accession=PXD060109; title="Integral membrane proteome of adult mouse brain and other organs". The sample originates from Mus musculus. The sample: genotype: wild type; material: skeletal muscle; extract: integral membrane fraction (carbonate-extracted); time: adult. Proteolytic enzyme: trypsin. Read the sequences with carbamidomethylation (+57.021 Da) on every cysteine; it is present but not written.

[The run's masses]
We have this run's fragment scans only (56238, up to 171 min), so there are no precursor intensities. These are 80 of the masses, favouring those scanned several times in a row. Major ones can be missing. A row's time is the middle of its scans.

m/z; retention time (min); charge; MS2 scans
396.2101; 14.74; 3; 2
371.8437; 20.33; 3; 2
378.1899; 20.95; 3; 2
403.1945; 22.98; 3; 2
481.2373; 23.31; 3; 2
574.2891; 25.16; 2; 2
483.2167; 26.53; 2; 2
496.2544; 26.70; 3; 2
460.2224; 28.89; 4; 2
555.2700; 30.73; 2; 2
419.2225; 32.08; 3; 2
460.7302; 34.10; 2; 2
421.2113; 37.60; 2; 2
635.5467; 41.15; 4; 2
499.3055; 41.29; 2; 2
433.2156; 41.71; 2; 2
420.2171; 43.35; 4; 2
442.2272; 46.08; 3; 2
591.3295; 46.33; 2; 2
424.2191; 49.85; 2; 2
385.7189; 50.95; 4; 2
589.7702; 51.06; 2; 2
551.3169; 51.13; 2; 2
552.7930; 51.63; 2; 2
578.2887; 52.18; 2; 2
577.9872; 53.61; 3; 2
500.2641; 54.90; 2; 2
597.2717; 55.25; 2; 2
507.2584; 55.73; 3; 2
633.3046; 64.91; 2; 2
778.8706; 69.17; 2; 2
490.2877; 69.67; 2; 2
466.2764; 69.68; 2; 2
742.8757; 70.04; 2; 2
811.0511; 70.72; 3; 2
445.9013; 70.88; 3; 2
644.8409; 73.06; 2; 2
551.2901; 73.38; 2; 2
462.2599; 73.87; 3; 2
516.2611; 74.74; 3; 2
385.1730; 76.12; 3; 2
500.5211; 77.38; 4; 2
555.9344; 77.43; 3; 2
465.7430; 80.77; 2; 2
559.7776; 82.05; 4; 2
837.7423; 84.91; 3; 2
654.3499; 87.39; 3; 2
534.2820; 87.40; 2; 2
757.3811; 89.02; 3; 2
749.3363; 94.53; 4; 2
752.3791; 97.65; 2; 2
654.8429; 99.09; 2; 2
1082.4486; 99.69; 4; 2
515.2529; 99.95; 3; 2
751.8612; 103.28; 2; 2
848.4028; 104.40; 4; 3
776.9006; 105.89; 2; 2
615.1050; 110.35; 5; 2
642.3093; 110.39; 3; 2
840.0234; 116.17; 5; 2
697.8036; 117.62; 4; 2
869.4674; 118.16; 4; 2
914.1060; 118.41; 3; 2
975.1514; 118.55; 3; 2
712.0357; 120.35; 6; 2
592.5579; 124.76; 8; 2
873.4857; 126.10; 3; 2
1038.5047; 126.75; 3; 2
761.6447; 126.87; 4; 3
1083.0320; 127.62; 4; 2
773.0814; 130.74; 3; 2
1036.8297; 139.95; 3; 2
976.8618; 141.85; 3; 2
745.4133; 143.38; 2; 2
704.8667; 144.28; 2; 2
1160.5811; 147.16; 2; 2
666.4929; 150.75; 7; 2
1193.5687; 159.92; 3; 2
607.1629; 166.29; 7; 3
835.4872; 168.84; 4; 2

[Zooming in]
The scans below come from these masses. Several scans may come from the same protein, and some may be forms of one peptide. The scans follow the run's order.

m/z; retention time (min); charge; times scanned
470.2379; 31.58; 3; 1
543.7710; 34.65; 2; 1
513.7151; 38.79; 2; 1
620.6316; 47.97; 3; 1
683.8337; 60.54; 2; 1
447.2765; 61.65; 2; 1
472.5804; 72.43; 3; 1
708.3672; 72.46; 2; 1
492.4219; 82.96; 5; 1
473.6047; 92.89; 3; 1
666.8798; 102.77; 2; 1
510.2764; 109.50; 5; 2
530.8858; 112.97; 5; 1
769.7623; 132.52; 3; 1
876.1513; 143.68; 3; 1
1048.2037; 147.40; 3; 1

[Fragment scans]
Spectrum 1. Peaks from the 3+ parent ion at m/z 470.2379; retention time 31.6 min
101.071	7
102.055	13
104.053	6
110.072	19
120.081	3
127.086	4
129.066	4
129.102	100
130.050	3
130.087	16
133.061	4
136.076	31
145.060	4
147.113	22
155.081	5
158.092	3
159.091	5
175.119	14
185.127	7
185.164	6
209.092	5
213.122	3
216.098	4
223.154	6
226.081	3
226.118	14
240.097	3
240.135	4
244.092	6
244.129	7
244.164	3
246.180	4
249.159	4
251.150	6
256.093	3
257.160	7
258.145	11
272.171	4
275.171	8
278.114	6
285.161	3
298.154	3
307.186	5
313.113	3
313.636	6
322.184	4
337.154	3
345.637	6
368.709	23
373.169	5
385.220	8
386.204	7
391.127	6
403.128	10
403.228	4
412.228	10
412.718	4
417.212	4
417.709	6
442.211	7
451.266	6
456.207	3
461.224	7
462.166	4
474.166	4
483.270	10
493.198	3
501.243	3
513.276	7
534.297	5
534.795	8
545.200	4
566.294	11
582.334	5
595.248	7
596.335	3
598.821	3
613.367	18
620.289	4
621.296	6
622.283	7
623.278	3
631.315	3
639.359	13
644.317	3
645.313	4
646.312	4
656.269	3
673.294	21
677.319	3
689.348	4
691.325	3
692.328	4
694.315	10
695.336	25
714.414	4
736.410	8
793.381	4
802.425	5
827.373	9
Peptide matches:
- KWEGGDPGVAHQK, probability 99%
Protein: Heat shock 70 kDa protein 12B (Hspa12b, Q9CZJ2)
What each peak is: y1 +K at 147.113 | y2 +Q at 275.171 | y3 +H at 412.228 | y4 +A at 483.270 | y5 +V at 582.334 | y6 +G at 639.359 | y7 +P at 736.410 | y7++ at 368.709 | b2++ +KW at 158.092 | b4 +EG at 501.243 | b6 +GD at 673.294 | b6++ at 337.154 | b8 +PG at 827.373 | y1-H2O at 129.102 | y1-NH3 at 130.087 | y2-H2O at 257.160 | y2-NH3 at 258.145 | y8-H2O++ at 417.212 | y8-NH3++ at 417.709 | b2-NH3 at 298.154 | b6-NH3 at 656.269 | b12-NH3++ at 623.278 | int EGG-H2O at 226.081 | int EGG at 244.092 | immonium Q at 101.071 | immonium E at 102.055 | immonium H at 110.072 | immonium W at 159.091
Further peaks fit a co-eluting peptide: HLNDDVVK (2+), giving y2 at 246.180 | b2 at 251.150 | b5 at 595.248 | y6 at 689.348 | b6 at 694.315 | b7 at 793.381

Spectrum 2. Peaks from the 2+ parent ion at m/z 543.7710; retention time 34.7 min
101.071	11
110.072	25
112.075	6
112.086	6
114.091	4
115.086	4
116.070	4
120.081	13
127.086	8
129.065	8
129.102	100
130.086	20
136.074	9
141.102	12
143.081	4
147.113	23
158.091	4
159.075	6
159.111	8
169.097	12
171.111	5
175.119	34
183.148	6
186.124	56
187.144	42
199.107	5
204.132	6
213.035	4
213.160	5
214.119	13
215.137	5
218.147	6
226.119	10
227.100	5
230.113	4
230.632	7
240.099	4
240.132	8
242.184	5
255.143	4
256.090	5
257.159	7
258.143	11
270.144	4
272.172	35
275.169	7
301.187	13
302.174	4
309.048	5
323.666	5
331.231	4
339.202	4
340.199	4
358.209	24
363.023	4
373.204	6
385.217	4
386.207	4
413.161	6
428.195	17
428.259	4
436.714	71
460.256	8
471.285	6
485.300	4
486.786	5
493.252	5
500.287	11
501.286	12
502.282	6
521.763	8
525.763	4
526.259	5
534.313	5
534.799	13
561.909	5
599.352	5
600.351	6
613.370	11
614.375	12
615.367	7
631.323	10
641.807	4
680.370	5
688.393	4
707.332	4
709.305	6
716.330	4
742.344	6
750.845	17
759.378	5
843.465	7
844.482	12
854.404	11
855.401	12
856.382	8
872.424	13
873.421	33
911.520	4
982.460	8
Peptide matches:
- NVNQCLGPGK, probability 99%
Protein: Very low-density lipoprotein receptor (Vldlr, P98156)
What each peak is: y1 +K at 147.113 | y2 +G at 204.132 | y3 +P at 301.187 | y4 +G at 358.209 | y5 +L at 471.285 | y6 +C at 631.323 | y7 +Q at 759.378 | y8 +N at 873.421 | b2 +NV at 214.119 | y1-H2O at 129.102 | y1-NH3 at 130.086 | y4-H2O at 340.199 | y7-NH3 at 742.344 | y8-NH3 at 856.382 | a2 at 186.124 | int CLGP at 428.195 | immonium Q at 101.071

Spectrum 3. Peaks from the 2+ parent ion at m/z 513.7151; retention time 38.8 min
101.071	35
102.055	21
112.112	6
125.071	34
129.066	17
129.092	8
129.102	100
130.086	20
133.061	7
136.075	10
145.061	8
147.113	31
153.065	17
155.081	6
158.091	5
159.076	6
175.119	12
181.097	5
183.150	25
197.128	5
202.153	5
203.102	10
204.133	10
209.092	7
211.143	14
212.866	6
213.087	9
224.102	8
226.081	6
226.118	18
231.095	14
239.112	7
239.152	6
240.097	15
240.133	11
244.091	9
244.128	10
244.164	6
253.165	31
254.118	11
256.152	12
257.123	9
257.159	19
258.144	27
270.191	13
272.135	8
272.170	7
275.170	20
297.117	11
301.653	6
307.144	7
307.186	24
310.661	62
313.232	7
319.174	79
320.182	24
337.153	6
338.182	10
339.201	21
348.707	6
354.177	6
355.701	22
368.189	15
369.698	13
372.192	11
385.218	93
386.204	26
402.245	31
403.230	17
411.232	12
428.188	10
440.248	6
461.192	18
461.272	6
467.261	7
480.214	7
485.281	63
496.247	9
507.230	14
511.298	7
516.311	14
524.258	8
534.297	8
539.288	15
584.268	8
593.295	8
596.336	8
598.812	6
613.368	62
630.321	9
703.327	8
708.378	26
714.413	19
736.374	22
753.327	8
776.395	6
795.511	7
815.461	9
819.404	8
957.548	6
Peptide matches:
- SGECIDMSK, probability 90%
Protein: Very low-density lipoprotein receptor (Vldlr, P98156)
What each peak is: y1 +K at 147.113 | y4 +DMS at 480.214 | y5 +I at 593.295 | y6 +C at 753.327 | b2 +SG at 145.061 | y1-H2O at 129.102 | y1-NH3 at 130.086 | y8-H2O++ at 461.192 | immonium E at 102.055

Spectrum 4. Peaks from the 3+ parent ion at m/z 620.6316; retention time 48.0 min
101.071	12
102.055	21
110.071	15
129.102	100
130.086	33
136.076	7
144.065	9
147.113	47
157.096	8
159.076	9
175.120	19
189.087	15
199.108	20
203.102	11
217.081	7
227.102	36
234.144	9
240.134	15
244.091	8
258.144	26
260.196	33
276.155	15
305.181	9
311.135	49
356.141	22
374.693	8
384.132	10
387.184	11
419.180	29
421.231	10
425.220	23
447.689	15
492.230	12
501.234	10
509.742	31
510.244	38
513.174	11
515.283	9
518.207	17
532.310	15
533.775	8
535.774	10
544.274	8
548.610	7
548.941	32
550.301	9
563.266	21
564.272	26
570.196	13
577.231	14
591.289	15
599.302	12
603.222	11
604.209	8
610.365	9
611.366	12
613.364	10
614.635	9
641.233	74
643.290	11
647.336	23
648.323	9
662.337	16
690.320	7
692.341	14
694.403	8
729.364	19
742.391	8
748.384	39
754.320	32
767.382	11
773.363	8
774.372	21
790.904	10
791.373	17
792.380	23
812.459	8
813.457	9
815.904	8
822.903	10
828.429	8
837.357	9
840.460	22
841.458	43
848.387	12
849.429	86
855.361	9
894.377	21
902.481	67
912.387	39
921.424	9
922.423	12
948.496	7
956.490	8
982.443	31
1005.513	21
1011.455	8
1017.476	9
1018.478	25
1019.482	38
Peptide matches: no reliable match
Some peaks fit a peptide that may have been co-isolated: KRPEVTEPEEVASEEK (3+), giving y1 at 147.113 | y2 at 276.155 | y4 at 492.230 | y5 at 563.266 | b5 at 610.365 | y6 at 662.337 | y7 at 791.373 | b7 at 840.460 | y9 at 1017.476

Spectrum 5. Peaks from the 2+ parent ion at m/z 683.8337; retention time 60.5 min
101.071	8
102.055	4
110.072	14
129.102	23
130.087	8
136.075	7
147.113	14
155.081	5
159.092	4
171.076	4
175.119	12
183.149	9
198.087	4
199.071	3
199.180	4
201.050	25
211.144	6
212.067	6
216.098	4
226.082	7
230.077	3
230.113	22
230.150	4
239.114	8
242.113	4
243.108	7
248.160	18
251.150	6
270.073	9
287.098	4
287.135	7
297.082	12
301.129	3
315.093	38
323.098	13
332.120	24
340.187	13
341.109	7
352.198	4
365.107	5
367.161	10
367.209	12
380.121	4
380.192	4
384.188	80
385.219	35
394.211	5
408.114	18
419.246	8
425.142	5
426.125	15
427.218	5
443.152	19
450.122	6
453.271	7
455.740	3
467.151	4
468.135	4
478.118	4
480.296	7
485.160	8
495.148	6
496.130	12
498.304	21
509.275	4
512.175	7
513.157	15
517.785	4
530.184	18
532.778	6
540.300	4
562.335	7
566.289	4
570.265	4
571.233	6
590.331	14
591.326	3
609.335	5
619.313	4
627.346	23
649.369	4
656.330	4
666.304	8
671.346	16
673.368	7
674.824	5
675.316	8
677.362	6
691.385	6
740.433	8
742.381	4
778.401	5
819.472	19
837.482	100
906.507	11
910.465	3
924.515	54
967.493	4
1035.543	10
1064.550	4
Peptide matches:
- [+27.9949]-GDNQSPIELHTK, probability 90%
Protein: Carbonic anhydrase 3 (Ca3, P16015)
What each peak is: y1 +K at 147.113 | y2 +T at 248.160 | y3 +H at 385.219 | y4 +L at 498.304 | y5 +E at 627.346 | y6 +I at 740.433 | y7 +P at 837.482 | y7++ at 419.246 | y8 +S at 924.515 | b2 +[+27.9949]-GD at 201.050 | b3 +N at 315.093 | b4 +Q at 443.152 | b5 +S at 530.184 | y1-H2O at 129.102 | y1-NH3 at 130.087 | y2-H2O at 230.150 | y3-H2O at 367.209 | y4-H2O at 480.296 | y5-H2O at 609.335 | y7-H2O at 819.472 | y8-H2O at 906.507 | y9-NH3 at 1035.543 | y9-H2O++ at 517.785 | b3-H2O at 297.082 | b4-H2O at 425.142 | b4-NH3 at 426.125 | b5-H2O at 512.175 | b5-NH3 at 513.157 | a3 at 287.098 | p-H2O++ at 674.824 | p-NH3++ at 675.316 | int PI-CO at 183.149 | int QS-H2O at 198.087 | int PI at 211.144 | int QS at 216.098 | int DN at 230.077 | int HT at 239.114 | int NQ at 243.108 | int LH at 251.150 | int PIE at 340.187 | int LHT at 352.198 | int ELH at 380.192 | int SPIE at 427.218 | int PIEL at 453.271 | int PIELH at 590.331 | immonium Q at 101.071 | immonium E at 102.055 | immonium H at 110.072

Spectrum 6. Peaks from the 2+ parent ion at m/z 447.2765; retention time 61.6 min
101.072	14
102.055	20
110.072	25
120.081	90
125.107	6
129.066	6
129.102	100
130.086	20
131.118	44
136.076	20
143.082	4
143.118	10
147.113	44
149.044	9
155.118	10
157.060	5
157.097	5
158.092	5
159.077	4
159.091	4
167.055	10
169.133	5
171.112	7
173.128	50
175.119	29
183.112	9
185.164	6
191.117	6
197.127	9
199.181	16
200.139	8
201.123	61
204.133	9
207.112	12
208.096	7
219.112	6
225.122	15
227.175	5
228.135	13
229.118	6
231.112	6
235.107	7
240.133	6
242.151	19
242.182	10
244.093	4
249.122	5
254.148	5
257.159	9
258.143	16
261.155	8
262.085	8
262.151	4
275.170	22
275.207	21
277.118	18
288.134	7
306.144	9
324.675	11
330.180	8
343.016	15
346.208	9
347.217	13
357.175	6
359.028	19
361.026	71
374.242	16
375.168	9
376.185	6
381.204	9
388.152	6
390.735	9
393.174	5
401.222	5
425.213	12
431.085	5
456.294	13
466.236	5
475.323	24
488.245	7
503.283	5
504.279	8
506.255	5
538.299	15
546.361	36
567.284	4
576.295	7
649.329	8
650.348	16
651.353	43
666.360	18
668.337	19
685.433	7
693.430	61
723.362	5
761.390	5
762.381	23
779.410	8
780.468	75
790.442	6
Peptide matches:
- LSFASLKK, probability 99%
Protein: Complement decay-accelerating factor, GPI-anchored (Cd55, Q61475) (or a close relative)
What each peak is: y1 +K at 147.113 | y2 +K at 275.207 | y4 +SL at 475.323 | y5 +A at 546.361 | y6 +F at 693.430 | y6++ at 347.217 | y7 +S at 780.468 | y7++ at 390.735 | b2 +LS at 201.123 | b5 +FAS at 506.255 | y1-H2O at 129.102 | y1-NH3 at 130.086 | b2-H2O at 183.112 | b3-H2O at 330.180 | b4-H2O at 401.222 | b5-H2O at 488.245 | a2 at 173.128 | int SFA-H2O at 288.134 | int SFA at 306.144 | int SFAS at 393.174 | immonium F at 120.081

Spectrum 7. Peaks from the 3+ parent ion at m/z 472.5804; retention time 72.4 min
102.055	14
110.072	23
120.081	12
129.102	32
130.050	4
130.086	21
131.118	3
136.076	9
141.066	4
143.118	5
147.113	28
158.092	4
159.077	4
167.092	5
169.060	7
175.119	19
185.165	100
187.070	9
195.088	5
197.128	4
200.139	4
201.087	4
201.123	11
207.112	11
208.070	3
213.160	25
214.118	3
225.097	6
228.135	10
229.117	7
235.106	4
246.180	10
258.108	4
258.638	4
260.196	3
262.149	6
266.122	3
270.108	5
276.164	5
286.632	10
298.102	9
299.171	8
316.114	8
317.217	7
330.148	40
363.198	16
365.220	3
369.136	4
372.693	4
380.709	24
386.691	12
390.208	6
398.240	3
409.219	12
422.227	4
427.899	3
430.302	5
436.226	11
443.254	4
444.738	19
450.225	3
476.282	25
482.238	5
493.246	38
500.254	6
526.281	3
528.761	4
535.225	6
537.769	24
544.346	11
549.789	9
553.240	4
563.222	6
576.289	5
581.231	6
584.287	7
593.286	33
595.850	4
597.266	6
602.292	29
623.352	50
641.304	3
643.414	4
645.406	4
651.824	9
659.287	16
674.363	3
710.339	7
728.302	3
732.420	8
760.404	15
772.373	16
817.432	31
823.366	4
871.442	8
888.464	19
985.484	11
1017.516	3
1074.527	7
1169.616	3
Peptide matches:
- LVEGEAGHFLTSR, probability 99%
Protein: Stromal interaction molecule 1 (Stim1, A0A1B0GRA5)
What each peak is: y1 +R at 175.119 | y2 +S at 262.149 | y3 +T at 363.198 | y4 +L at 476.282 | y5 +F at 623.352 | y6 +H at 760.404 | y6++ at 380.709 | y7 +G at 817.432 | y7++ at 409.219 | y8 +A at 888.464 | y8++ at 444.738 | y9 +E at 1017.516 | y10 +G at 1074.527 | y10++ at 537.769 | y11++ +E at 602.292 | y12++ +V at 651.824 | b2 +LV at 213.160 | y1-NH3 at 158.092 | y8-NH3 at 871.442 | y8-NH3++ at 436.226 | y9-H2O++ at 500.254 | y10-H2O++ at 528.761 | y11-H2O++ at 593.286 | a2 at 185.165 | int EG-CO at 159.077 | int GH-CO at 167.092 | int EG-H2O at 169.060 | int EG at 187.070 | int GH at 195.088 | int EA at 201.087 | int VE-CO at 201.123 | int VE at 229.117 | int GEA at 258.108 | int AGH at 266.122 | int EGE-H2O at 298.102 | int EGE at 316.114 | immonium E at 102.055 | immonium H at 110.072 | immonium F at 120.081
Further peaks fit a co-eluting peptide: SHRYDLVNLAVK (3+), giving y1 at 147.113 | b2 at 225.097 | y2 at 246.180 | y3 at 317.217 | y4 at 430.302 | y5 at 544.346 | y6 at 643.414 | b5 at 659.287 | b6 at 772.373 | b8 at 985.484

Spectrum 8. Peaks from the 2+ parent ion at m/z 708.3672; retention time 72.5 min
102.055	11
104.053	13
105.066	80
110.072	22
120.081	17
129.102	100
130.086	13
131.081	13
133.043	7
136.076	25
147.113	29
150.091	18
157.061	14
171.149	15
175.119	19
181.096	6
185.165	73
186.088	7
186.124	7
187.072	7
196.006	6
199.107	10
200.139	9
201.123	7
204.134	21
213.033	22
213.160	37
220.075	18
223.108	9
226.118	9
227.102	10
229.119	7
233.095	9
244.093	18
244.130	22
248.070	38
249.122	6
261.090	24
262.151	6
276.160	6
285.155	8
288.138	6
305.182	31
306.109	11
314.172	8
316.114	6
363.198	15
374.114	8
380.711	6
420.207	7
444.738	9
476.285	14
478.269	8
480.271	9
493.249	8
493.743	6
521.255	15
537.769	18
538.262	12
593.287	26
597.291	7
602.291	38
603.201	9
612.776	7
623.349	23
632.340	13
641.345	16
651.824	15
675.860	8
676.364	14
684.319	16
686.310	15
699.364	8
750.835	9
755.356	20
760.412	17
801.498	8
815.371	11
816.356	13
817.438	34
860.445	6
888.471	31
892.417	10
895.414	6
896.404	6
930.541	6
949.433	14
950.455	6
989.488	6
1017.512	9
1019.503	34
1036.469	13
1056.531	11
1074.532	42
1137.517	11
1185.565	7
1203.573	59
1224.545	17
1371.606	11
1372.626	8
The same neutral mass as scan 7, in a different charge state and at about the same time. Shared peaks include scan 7's y7, y8, y8++, y9, y10, y10++, y11++ and y12++.
Peptide matches:
- LVEGEAGHFLTSR, probability 99%
Protein: Stromal interaction molecule 1 (Stim1, A0A1B0GRA5)
What each peak is: y1 +R at 175.119 | y2 +S at 262.151 | y3 +T at 363.198 | y4 +L at 476.285 | y5 +F at 623.349 | y6 +H at 760.412 | y6++ at 380.711 | y7 +G at 817.438 | y8 +A at 888.471 | y8++ at 444.738 | y9 +E at 1017.512 | y10 +G at 1074.532 | y10++ at 537.769 | y11 +E at 1203.573 | y11++ at 602.291 | y12++ +V at 651.824 | b2 +LV at 213.160 | y10-H2O at 1056.531 | y11-H2O at 1185.565 | y11-H2O++ at 593.287 | a2 at 185.165 | p-H2O++ at 699.364 | int EGE at 316.114 | immonium E at 102.055 | immonium H at 110.072 | immonium F at 120.081
Further peaks fit a co-eluting peptide: SCSGVMEFSTSGHAYTDTGK (3+), giving y1 at 147.113 | y2 at 204.134 | b2 at 248.070 | y3 at 305.182 | y4 at 420.207 | y5 at 521.255 | y6 at 684.319 | y7 at 755.356 | y8 at 892.417 | y9 at 949.433 | y10 at 1036.469 | y11 at 1137.517 | y12 at 1224.545

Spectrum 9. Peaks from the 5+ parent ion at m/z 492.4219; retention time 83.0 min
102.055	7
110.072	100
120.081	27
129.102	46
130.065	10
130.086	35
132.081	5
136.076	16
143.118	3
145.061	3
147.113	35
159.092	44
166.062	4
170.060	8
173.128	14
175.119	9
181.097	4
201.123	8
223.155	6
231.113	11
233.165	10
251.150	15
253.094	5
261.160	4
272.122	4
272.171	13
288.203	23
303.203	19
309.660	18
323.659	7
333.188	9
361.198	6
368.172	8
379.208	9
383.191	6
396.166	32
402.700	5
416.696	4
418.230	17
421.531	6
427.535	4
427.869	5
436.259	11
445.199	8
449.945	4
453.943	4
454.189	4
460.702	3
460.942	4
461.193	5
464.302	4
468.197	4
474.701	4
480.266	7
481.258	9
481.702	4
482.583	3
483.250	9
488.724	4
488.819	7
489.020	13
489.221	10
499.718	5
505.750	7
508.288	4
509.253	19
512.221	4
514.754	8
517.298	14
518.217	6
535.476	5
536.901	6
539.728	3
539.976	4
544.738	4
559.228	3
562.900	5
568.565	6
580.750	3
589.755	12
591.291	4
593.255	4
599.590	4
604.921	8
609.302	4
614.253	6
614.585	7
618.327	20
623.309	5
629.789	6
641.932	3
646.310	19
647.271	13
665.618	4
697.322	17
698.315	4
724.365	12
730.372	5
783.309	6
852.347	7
Peptide matches:
- [-17.0265]-QFHLHWGSSDDHGSEHTVDGVK, probability 99%
Protein: Carbonic anhydrase 3 (Ca3, P16015)
What each peak is: y1 +K at 147.113 | y3 +GV at 303.203 | y4 +D at 418.230 | y5 +V at 517.298 | y10++ at 514.754 | y12+++ +DH at 427.535 | y13++ +D at 698.315 | b3 +[-17.0265]-QFH at 396.166 | b4 +L at 509.253 | b5 +H at 646.310 | b5++ at 323.659 | b6++ +W at 416.696 | b8++ +GS at 488.724 | b10++ +SD at 589.755 | b11++ +D at 647.271 | b15++ at 852.347 | b15+++ at 568.565 | b16+++ +H at 614.253 | y1-H2O at 129.102 | y1-NH3 at 130.086 | y10-H2O++ at 505.750 | b10-H2O++ at 580.750 | a2 at 231.113 | a3 at 368.172 | a4 at 481.258 | p-H2O^5 at 488.819 | p-NH3^5 at 489.020 | int GS at 145.061 | int TV-CO at 173.128 | int TV at 201.123 | int HL-CO at 223.155 | int HL at 251.150 | int DH at 253.094 | int VDG at 272.122 | int HWGS at 468.197 | immonium E at 102.055 | immonium H at 110.072 | immonium F at 120.081 | immonium W at 159.092 | y12+++ iso1 at 427.869 | p-NH3^5 iso1 at 489.221 | b16+++ iso1 at 614.585

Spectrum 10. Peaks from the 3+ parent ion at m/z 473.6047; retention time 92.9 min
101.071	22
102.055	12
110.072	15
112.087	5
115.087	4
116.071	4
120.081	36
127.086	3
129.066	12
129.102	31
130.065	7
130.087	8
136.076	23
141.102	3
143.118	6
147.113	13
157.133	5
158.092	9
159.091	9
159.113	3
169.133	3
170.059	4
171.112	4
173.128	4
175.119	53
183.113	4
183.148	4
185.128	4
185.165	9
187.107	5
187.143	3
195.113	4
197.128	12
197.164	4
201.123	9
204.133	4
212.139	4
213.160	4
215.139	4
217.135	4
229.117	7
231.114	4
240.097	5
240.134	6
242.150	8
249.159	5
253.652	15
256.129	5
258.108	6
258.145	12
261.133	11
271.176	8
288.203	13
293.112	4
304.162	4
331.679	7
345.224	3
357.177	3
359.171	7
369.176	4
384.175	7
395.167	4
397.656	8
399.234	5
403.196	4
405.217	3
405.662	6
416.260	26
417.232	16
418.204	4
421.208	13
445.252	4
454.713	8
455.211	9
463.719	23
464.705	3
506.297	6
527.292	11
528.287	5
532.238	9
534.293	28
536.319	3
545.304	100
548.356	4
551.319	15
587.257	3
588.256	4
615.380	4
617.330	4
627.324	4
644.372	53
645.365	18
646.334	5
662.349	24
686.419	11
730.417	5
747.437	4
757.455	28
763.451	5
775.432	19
Peptide matches:
- KEYIQLVEQLR, probability 99%
Protein: Very low-density lipoprotein receptor (Vldlr, P98156)
What each peak is: y1 +R at 175.119 | y2 +L at 288.203 | y3 +Q at 416.260 | y4 +E at 545.304 | y5 +V at 644.372 | y6 +L at 757.455 | b2 +KE at 258.145 | b3 +Y at 421.208 | b4 +I at 534.293 | b5 +Q at 662.349 | b5++ at 331.679 | b6 +L at 775.432 | y1-NH3 at 158.092 | y2-NH3 at 271.176 | y3-NH3 at 399.234 | y4-H2O at 527.292 | b2-H2O at 240.134 | b3-H2O at 403.196 | a4 at 506.297 | a6 at 747.437 | int LV-CO at 185.165 | int VE-CO at 201.123 | int LV at 213.160 | int VE at 229.117 | int EQ-H2O at 240.097 | int IQ at 242.150 | int EQ at 258.108 | int EY at 293.112 | int VEQ at 357.177 | immonium Q at 101.071 | immonium E at 102.055 | immonium R-NH3 at 112.087 | immonium Y at 136.076

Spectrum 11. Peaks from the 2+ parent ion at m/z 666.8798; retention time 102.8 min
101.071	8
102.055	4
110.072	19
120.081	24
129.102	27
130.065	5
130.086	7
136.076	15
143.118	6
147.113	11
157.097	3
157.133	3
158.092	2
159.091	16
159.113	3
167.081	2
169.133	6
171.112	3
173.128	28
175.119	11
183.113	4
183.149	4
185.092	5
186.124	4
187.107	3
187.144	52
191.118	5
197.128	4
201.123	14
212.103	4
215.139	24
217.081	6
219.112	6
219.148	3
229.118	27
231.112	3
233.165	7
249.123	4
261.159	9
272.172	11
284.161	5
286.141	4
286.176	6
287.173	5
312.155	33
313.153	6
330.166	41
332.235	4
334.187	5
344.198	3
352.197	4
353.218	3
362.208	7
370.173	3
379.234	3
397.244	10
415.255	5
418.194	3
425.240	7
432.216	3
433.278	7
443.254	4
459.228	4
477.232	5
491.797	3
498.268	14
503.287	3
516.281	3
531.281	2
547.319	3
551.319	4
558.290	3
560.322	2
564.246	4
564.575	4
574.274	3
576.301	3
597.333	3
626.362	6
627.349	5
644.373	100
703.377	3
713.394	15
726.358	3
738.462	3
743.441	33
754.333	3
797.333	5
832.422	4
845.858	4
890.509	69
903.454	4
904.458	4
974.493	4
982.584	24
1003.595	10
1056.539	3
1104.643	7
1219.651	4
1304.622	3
Peptide matches:
- SELLFRQRQR, probability 95%
Protein: Acetylcholine receptor subunit gamma (Chrng, P04760)
What each peak is: y1 +R at 175.119 | y5 at 743.441 | y6 +F at 890.509 | y7 +L at 1003.595 | b2 +SE at 217.081 | b3 +L at 330.166 | b4 +L at 443.254 | y1-NH3 at 158.092 | b3-H2O at 312.155 | b4-H2O at 425.240 | a4 at 415.255 | int ELLF at 503.287 | immonium Q at 101.071 | immonium E at 102.055 | immonium F at 120.081

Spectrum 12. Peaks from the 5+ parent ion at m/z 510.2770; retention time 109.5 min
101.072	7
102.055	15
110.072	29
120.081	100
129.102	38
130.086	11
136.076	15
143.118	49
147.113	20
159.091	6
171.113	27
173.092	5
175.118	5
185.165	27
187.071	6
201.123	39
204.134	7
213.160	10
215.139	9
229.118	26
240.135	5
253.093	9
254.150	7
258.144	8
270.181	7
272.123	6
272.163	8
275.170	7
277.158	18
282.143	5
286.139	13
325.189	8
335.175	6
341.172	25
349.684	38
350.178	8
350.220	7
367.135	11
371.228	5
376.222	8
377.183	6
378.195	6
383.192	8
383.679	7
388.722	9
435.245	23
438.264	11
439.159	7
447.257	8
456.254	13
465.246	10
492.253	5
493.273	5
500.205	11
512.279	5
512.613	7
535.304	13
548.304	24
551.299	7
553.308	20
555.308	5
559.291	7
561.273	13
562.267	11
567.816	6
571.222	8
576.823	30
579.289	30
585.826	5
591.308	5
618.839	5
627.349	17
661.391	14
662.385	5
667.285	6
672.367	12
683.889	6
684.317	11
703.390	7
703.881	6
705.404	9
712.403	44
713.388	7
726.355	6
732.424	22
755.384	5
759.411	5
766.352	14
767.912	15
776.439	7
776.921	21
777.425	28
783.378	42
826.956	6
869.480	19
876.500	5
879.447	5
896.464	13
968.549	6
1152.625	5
Peptide matches: no peptide assigned

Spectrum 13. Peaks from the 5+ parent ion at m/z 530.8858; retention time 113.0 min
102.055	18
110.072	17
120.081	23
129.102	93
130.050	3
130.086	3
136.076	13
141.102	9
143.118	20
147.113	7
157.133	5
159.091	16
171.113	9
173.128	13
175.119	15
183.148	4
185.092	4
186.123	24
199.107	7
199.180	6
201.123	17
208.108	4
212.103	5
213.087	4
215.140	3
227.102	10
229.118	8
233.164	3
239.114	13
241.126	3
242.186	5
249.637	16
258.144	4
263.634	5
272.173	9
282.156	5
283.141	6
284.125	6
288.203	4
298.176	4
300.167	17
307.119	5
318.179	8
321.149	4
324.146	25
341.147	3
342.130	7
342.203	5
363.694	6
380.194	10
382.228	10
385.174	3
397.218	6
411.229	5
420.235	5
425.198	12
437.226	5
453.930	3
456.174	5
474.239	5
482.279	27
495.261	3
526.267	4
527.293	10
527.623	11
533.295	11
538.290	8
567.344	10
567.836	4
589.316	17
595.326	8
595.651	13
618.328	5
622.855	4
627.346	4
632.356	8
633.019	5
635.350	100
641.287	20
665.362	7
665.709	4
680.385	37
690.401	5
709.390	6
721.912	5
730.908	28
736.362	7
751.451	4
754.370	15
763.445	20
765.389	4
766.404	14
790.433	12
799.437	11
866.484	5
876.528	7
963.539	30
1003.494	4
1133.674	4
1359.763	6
Peptide matches:
- GKNPEDLIWHTPEGISIKPLYSR, probability 99%
Protein: Methylmalonyl-CoA mutase, mitochondrial (Mmut, P16332)
What each peak is: y1 +R at 175.119 | y4 +LYS at 538.290 | y5 +P at 635.350 | y5++ at 318.179 | y6 +K at 763.445 | y6++ at 382.228 | y7 +I at 876.528 | y8++ +S at 482.279 | y10 +GI at 1133.674 | y10++ at 567.344 | y12 +PE at 1359.763 | y12++ at 680.385 | y12+++ at 453.930 | y13++ +T at 730.908 | y14++ +H at 799.437 | y14+++ at 533.295 | y15+++ +W at 595.326 | y16+++ +I at 633.019 | b2 +GK at 186.123 | b3 +N at 300.167 | b4 +P at 397.218 | b5 +E at 526.267 | b5++ at 263.634 | b6 +D at 641.287 | b6++ at 321.149 | b7 +L at 754.370 | y5-NH3 at 618.328 | y11-H2O++ at 622.855 | y13-H2O++ at 721.912 | y14-H2O++ at 790.433 | b3-H2O at 282.156 | b3-NH3 at 283.141 | b4-NH3 at 380.194 | b7-H2O at 736.362 | a3 at 272.173 | p-H2O^5 at 527.293 | int GI-CO at 143.118 | int GI at 171.113 | int IS-CO at 173.128 | int TP at 199.107 | int IS at 201.123 | int NP at 212.103 | int PE at 227.102 | int DL at 229.118 | int HT at 239.114 | int IK at 242.186 | int GIS at 258.144 | int PEG at 284.125 | int WH at 324.146 | int NPE at 341.147 | int PED at 342.130 | int DLI at 342.203 | int TPEG at 385.174 | int NPED at 456.174 | immonium E at 102.055 | immonium H at 110.072 | immonium Y at 136.076 | immonium W at 159.091

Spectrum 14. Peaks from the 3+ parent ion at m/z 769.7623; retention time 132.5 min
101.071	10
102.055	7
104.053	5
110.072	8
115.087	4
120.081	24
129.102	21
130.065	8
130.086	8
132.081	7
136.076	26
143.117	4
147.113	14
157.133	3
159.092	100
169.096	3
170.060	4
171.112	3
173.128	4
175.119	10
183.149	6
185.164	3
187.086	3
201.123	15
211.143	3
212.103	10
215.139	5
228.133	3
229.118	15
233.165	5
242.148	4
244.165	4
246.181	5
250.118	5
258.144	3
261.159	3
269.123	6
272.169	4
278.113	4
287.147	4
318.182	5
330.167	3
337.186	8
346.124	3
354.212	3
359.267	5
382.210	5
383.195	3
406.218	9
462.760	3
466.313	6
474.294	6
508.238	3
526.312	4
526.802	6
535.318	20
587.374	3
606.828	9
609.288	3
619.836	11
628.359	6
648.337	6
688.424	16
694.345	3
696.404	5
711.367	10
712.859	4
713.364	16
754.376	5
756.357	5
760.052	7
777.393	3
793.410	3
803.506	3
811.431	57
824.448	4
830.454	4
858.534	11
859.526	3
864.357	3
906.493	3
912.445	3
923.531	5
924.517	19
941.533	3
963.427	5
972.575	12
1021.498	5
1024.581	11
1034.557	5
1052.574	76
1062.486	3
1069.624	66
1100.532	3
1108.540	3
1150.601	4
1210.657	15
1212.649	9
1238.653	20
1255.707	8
Peptide matches:
- RPLVTEDIQWPNGITLDLVK, probability 99%
Protein: Very low-density lipoprotein receptor (Vldlr, P98156)
What each peak is: y1 +K at 147.113 | y2 +V at 246.181 | y3 +L at 359.267 | y4 +D at 474.294 | y5 +L at 587.374 | y6 +T at 688.424 | y8 +GI at 858.534 | y9 +N at 972.575 | y10 +P at 1069.624 | y10++ at 535.318 | y11 +W at 1255.707 | y11++ at 628.359 | b4 at 466.313 | b6 +TE at 696.404 | b7 +D at 811.431 | b7++ at 406.218 | b8 +I at 924.517 | b8++ at 462.760 | b9 +Q at 1052.574 | b10 +W at 1238.653 | b10++ at 619.836 | y1-H2O at 129.102 | y1-NH3 at 130.086 | y10-H2O++ at 526.312 | y10-NH3++ at 526.802 | b3-H2O++ at 175.119 | b7-H2O at 793.410 | b8-H2O at 906.493 | b9-H2O at 1034.557 | a9 at 1024.581 | a10 at 1210.657 | int GI-CO at 143.117 | int GI at 171.112 | int VT-CO at 173.128 | int PL-CO at 183.149 | int VT at 201.123 | int PL at 211.143 | int PN at 212.103 | int IT at 215.139 | int DI at 229.118 | int IQ at 242.148 | int PNG at 269.123 | int VTE at 330.167 | int TED at 346.124 | int PNGI at 382.210 | immonium Q at 101.071 | immonium E at 102.055 | immonium W at 159.092

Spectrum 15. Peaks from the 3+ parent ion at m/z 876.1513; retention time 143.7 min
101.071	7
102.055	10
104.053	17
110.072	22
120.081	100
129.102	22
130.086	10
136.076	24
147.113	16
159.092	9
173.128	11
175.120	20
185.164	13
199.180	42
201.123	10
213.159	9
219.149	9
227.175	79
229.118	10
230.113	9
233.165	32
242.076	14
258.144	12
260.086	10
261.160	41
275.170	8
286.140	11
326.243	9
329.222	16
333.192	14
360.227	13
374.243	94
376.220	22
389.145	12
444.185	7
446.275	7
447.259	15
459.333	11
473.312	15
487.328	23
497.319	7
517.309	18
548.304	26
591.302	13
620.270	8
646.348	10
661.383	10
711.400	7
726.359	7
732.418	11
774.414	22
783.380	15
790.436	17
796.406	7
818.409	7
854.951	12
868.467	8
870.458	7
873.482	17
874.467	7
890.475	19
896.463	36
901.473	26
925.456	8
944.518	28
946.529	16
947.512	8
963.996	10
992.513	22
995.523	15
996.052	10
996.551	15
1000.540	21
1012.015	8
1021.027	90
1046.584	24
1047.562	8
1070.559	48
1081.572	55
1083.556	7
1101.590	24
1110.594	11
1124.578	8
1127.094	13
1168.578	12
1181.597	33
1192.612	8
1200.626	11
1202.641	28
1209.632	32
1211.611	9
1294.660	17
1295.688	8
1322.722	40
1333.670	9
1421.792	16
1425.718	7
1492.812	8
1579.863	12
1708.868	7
Peptide matches:
- LLFLVGGFAESAVLQHAVQEALGTR, probability 99%
Protein: Heat shock 70 kDa protein 12B (Hspa12b, Q9CZJ2)
What each peak is: y1 +R at 175.120 | y3 +GT at 333.192 | y4 +L at 446.275 | y5 +A at 517.309 | y6 +E at 646.348 | y7 +Q at 774.414 | y8 +V at 873.482 | y9 +A at 944.518 | y10 +H at 1081.572 | y11 +Q at 1209.632 | y12 +L at 1322.722 | y13 +V at 1421.792 | y13++ at 711.400 | y14 +A at 1492.812 | y15 +S at 1579.863 | y15++ at 790.436 | y16 +E at 1708.868 | y16++ at 854.951 | y17++ +A at 890.475 | y18++ +F at 963.996 | y19++ +G at 992.513 | y20++ +G at 1021.027 | y21++ +V at 1070.559 | y22++ +L at 1127.094 | y23++ +F at 1200.626 | b2 +LL at 227.175 | b3 +F at 374.243 | b4 +L at 487.328 | y11-NH3 at 1192.612 | y20-H2O++ at 1012.015 | b17-H2O++ at 868.467 | b20-H2O++ at 1046.584 | a2 at 199.180 | a4 at 459.333 | p-NH3+++ at 870.458 | int LV-CO at 185.164 | int LV at 213.159 | int LF-CO at 233.165 | int SAV at 258.144 | int LF at 261.160 | int FLV at 360.227 | int LFLV at 473.312 | immonium Q at 101.071 | immonium E at 102.055 | immonium H at 110.072 | immonium F at 120.081

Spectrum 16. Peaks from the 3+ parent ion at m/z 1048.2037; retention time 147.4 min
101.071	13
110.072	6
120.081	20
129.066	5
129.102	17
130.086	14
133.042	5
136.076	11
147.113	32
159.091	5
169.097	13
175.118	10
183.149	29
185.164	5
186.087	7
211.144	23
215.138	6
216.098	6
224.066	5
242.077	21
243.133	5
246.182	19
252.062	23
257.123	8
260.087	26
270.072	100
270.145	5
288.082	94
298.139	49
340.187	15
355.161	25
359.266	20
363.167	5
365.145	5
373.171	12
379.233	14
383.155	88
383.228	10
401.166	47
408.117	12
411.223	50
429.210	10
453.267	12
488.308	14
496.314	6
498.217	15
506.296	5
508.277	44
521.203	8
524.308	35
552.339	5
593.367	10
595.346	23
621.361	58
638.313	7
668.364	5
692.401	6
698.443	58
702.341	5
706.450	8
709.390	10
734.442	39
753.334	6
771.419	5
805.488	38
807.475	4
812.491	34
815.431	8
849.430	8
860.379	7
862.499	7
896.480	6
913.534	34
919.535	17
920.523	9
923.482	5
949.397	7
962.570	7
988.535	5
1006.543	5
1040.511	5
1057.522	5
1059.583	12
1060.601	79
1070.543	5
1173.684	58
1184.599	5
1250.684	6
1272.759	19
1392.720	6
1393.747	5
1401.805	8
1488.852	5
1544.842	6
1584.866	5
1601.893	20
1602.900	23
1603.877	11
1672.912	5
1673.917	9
Peptide matches: unidentified

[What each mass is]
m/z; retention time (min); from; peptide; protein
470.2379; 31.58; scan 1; KWEGGDPGVAHQK; Hspa12b
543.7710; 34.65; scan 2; NVNQCLGPGK; Vldlr
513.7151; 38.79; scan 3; SGECIDMSK; Vldlr
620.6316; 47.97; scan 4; unlabelled; -
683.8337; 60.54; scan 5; [+27.9949]-GDNQSPIELHTK; Ca3
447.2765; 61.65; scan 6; LSFASLKK; Cd55 (or a close relative)
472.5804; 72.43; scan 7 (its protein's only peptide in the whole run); LVEGEAGHFLTSR; Stim1 (rests on one peptide)
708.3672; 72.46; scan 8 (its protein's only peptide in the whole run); LVEGEAGHFLTSR; Stim1 (rests on one peptide)
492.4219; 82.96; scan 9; [-17.0265]-QFHLHWGSSDDHGSEHTVDGVK; Ca3
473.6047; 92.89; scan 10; KEYIQLVEQLR; Vldlr
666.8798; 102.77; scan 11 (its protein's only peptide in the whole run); SELLFRQRQR; Chrng (rests on one peptide)
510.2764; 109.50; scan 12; unlabelled; -
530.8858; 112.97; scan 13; GKNPEDLIWHTPEGISIKPLYSR; Mmut
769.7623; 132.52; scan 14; RPLVTEDIQWPNGITLDLVK; Vldlr
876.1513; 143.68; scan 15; LLFLVGGFAESAVLQHAVQEALGTR; Hspa12b
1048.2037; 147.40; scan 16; unlabelled; -

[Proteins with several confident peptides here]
- Scans 1 and 15: 2 peptides of Heat shock 70 kDa protein 12B (Hspa12b, Q9CZJ2). These scans cover residues 90-102 and 482-506 of its 685 residues.
- Scans 2, 3, 10 and 14: 4 peptides of Very low-density lipoprotein receptor (Vldlr, P98156). These scans cover residues 314-323, 328-336, 459-469 and 592-611 of its 873 residues.
- Scans 5 and 9: 2 peptides of Carbonic anhydrase 3 (Ca3, P16015). These scans cover residues 25-36 and 92-113 of its 260 residues.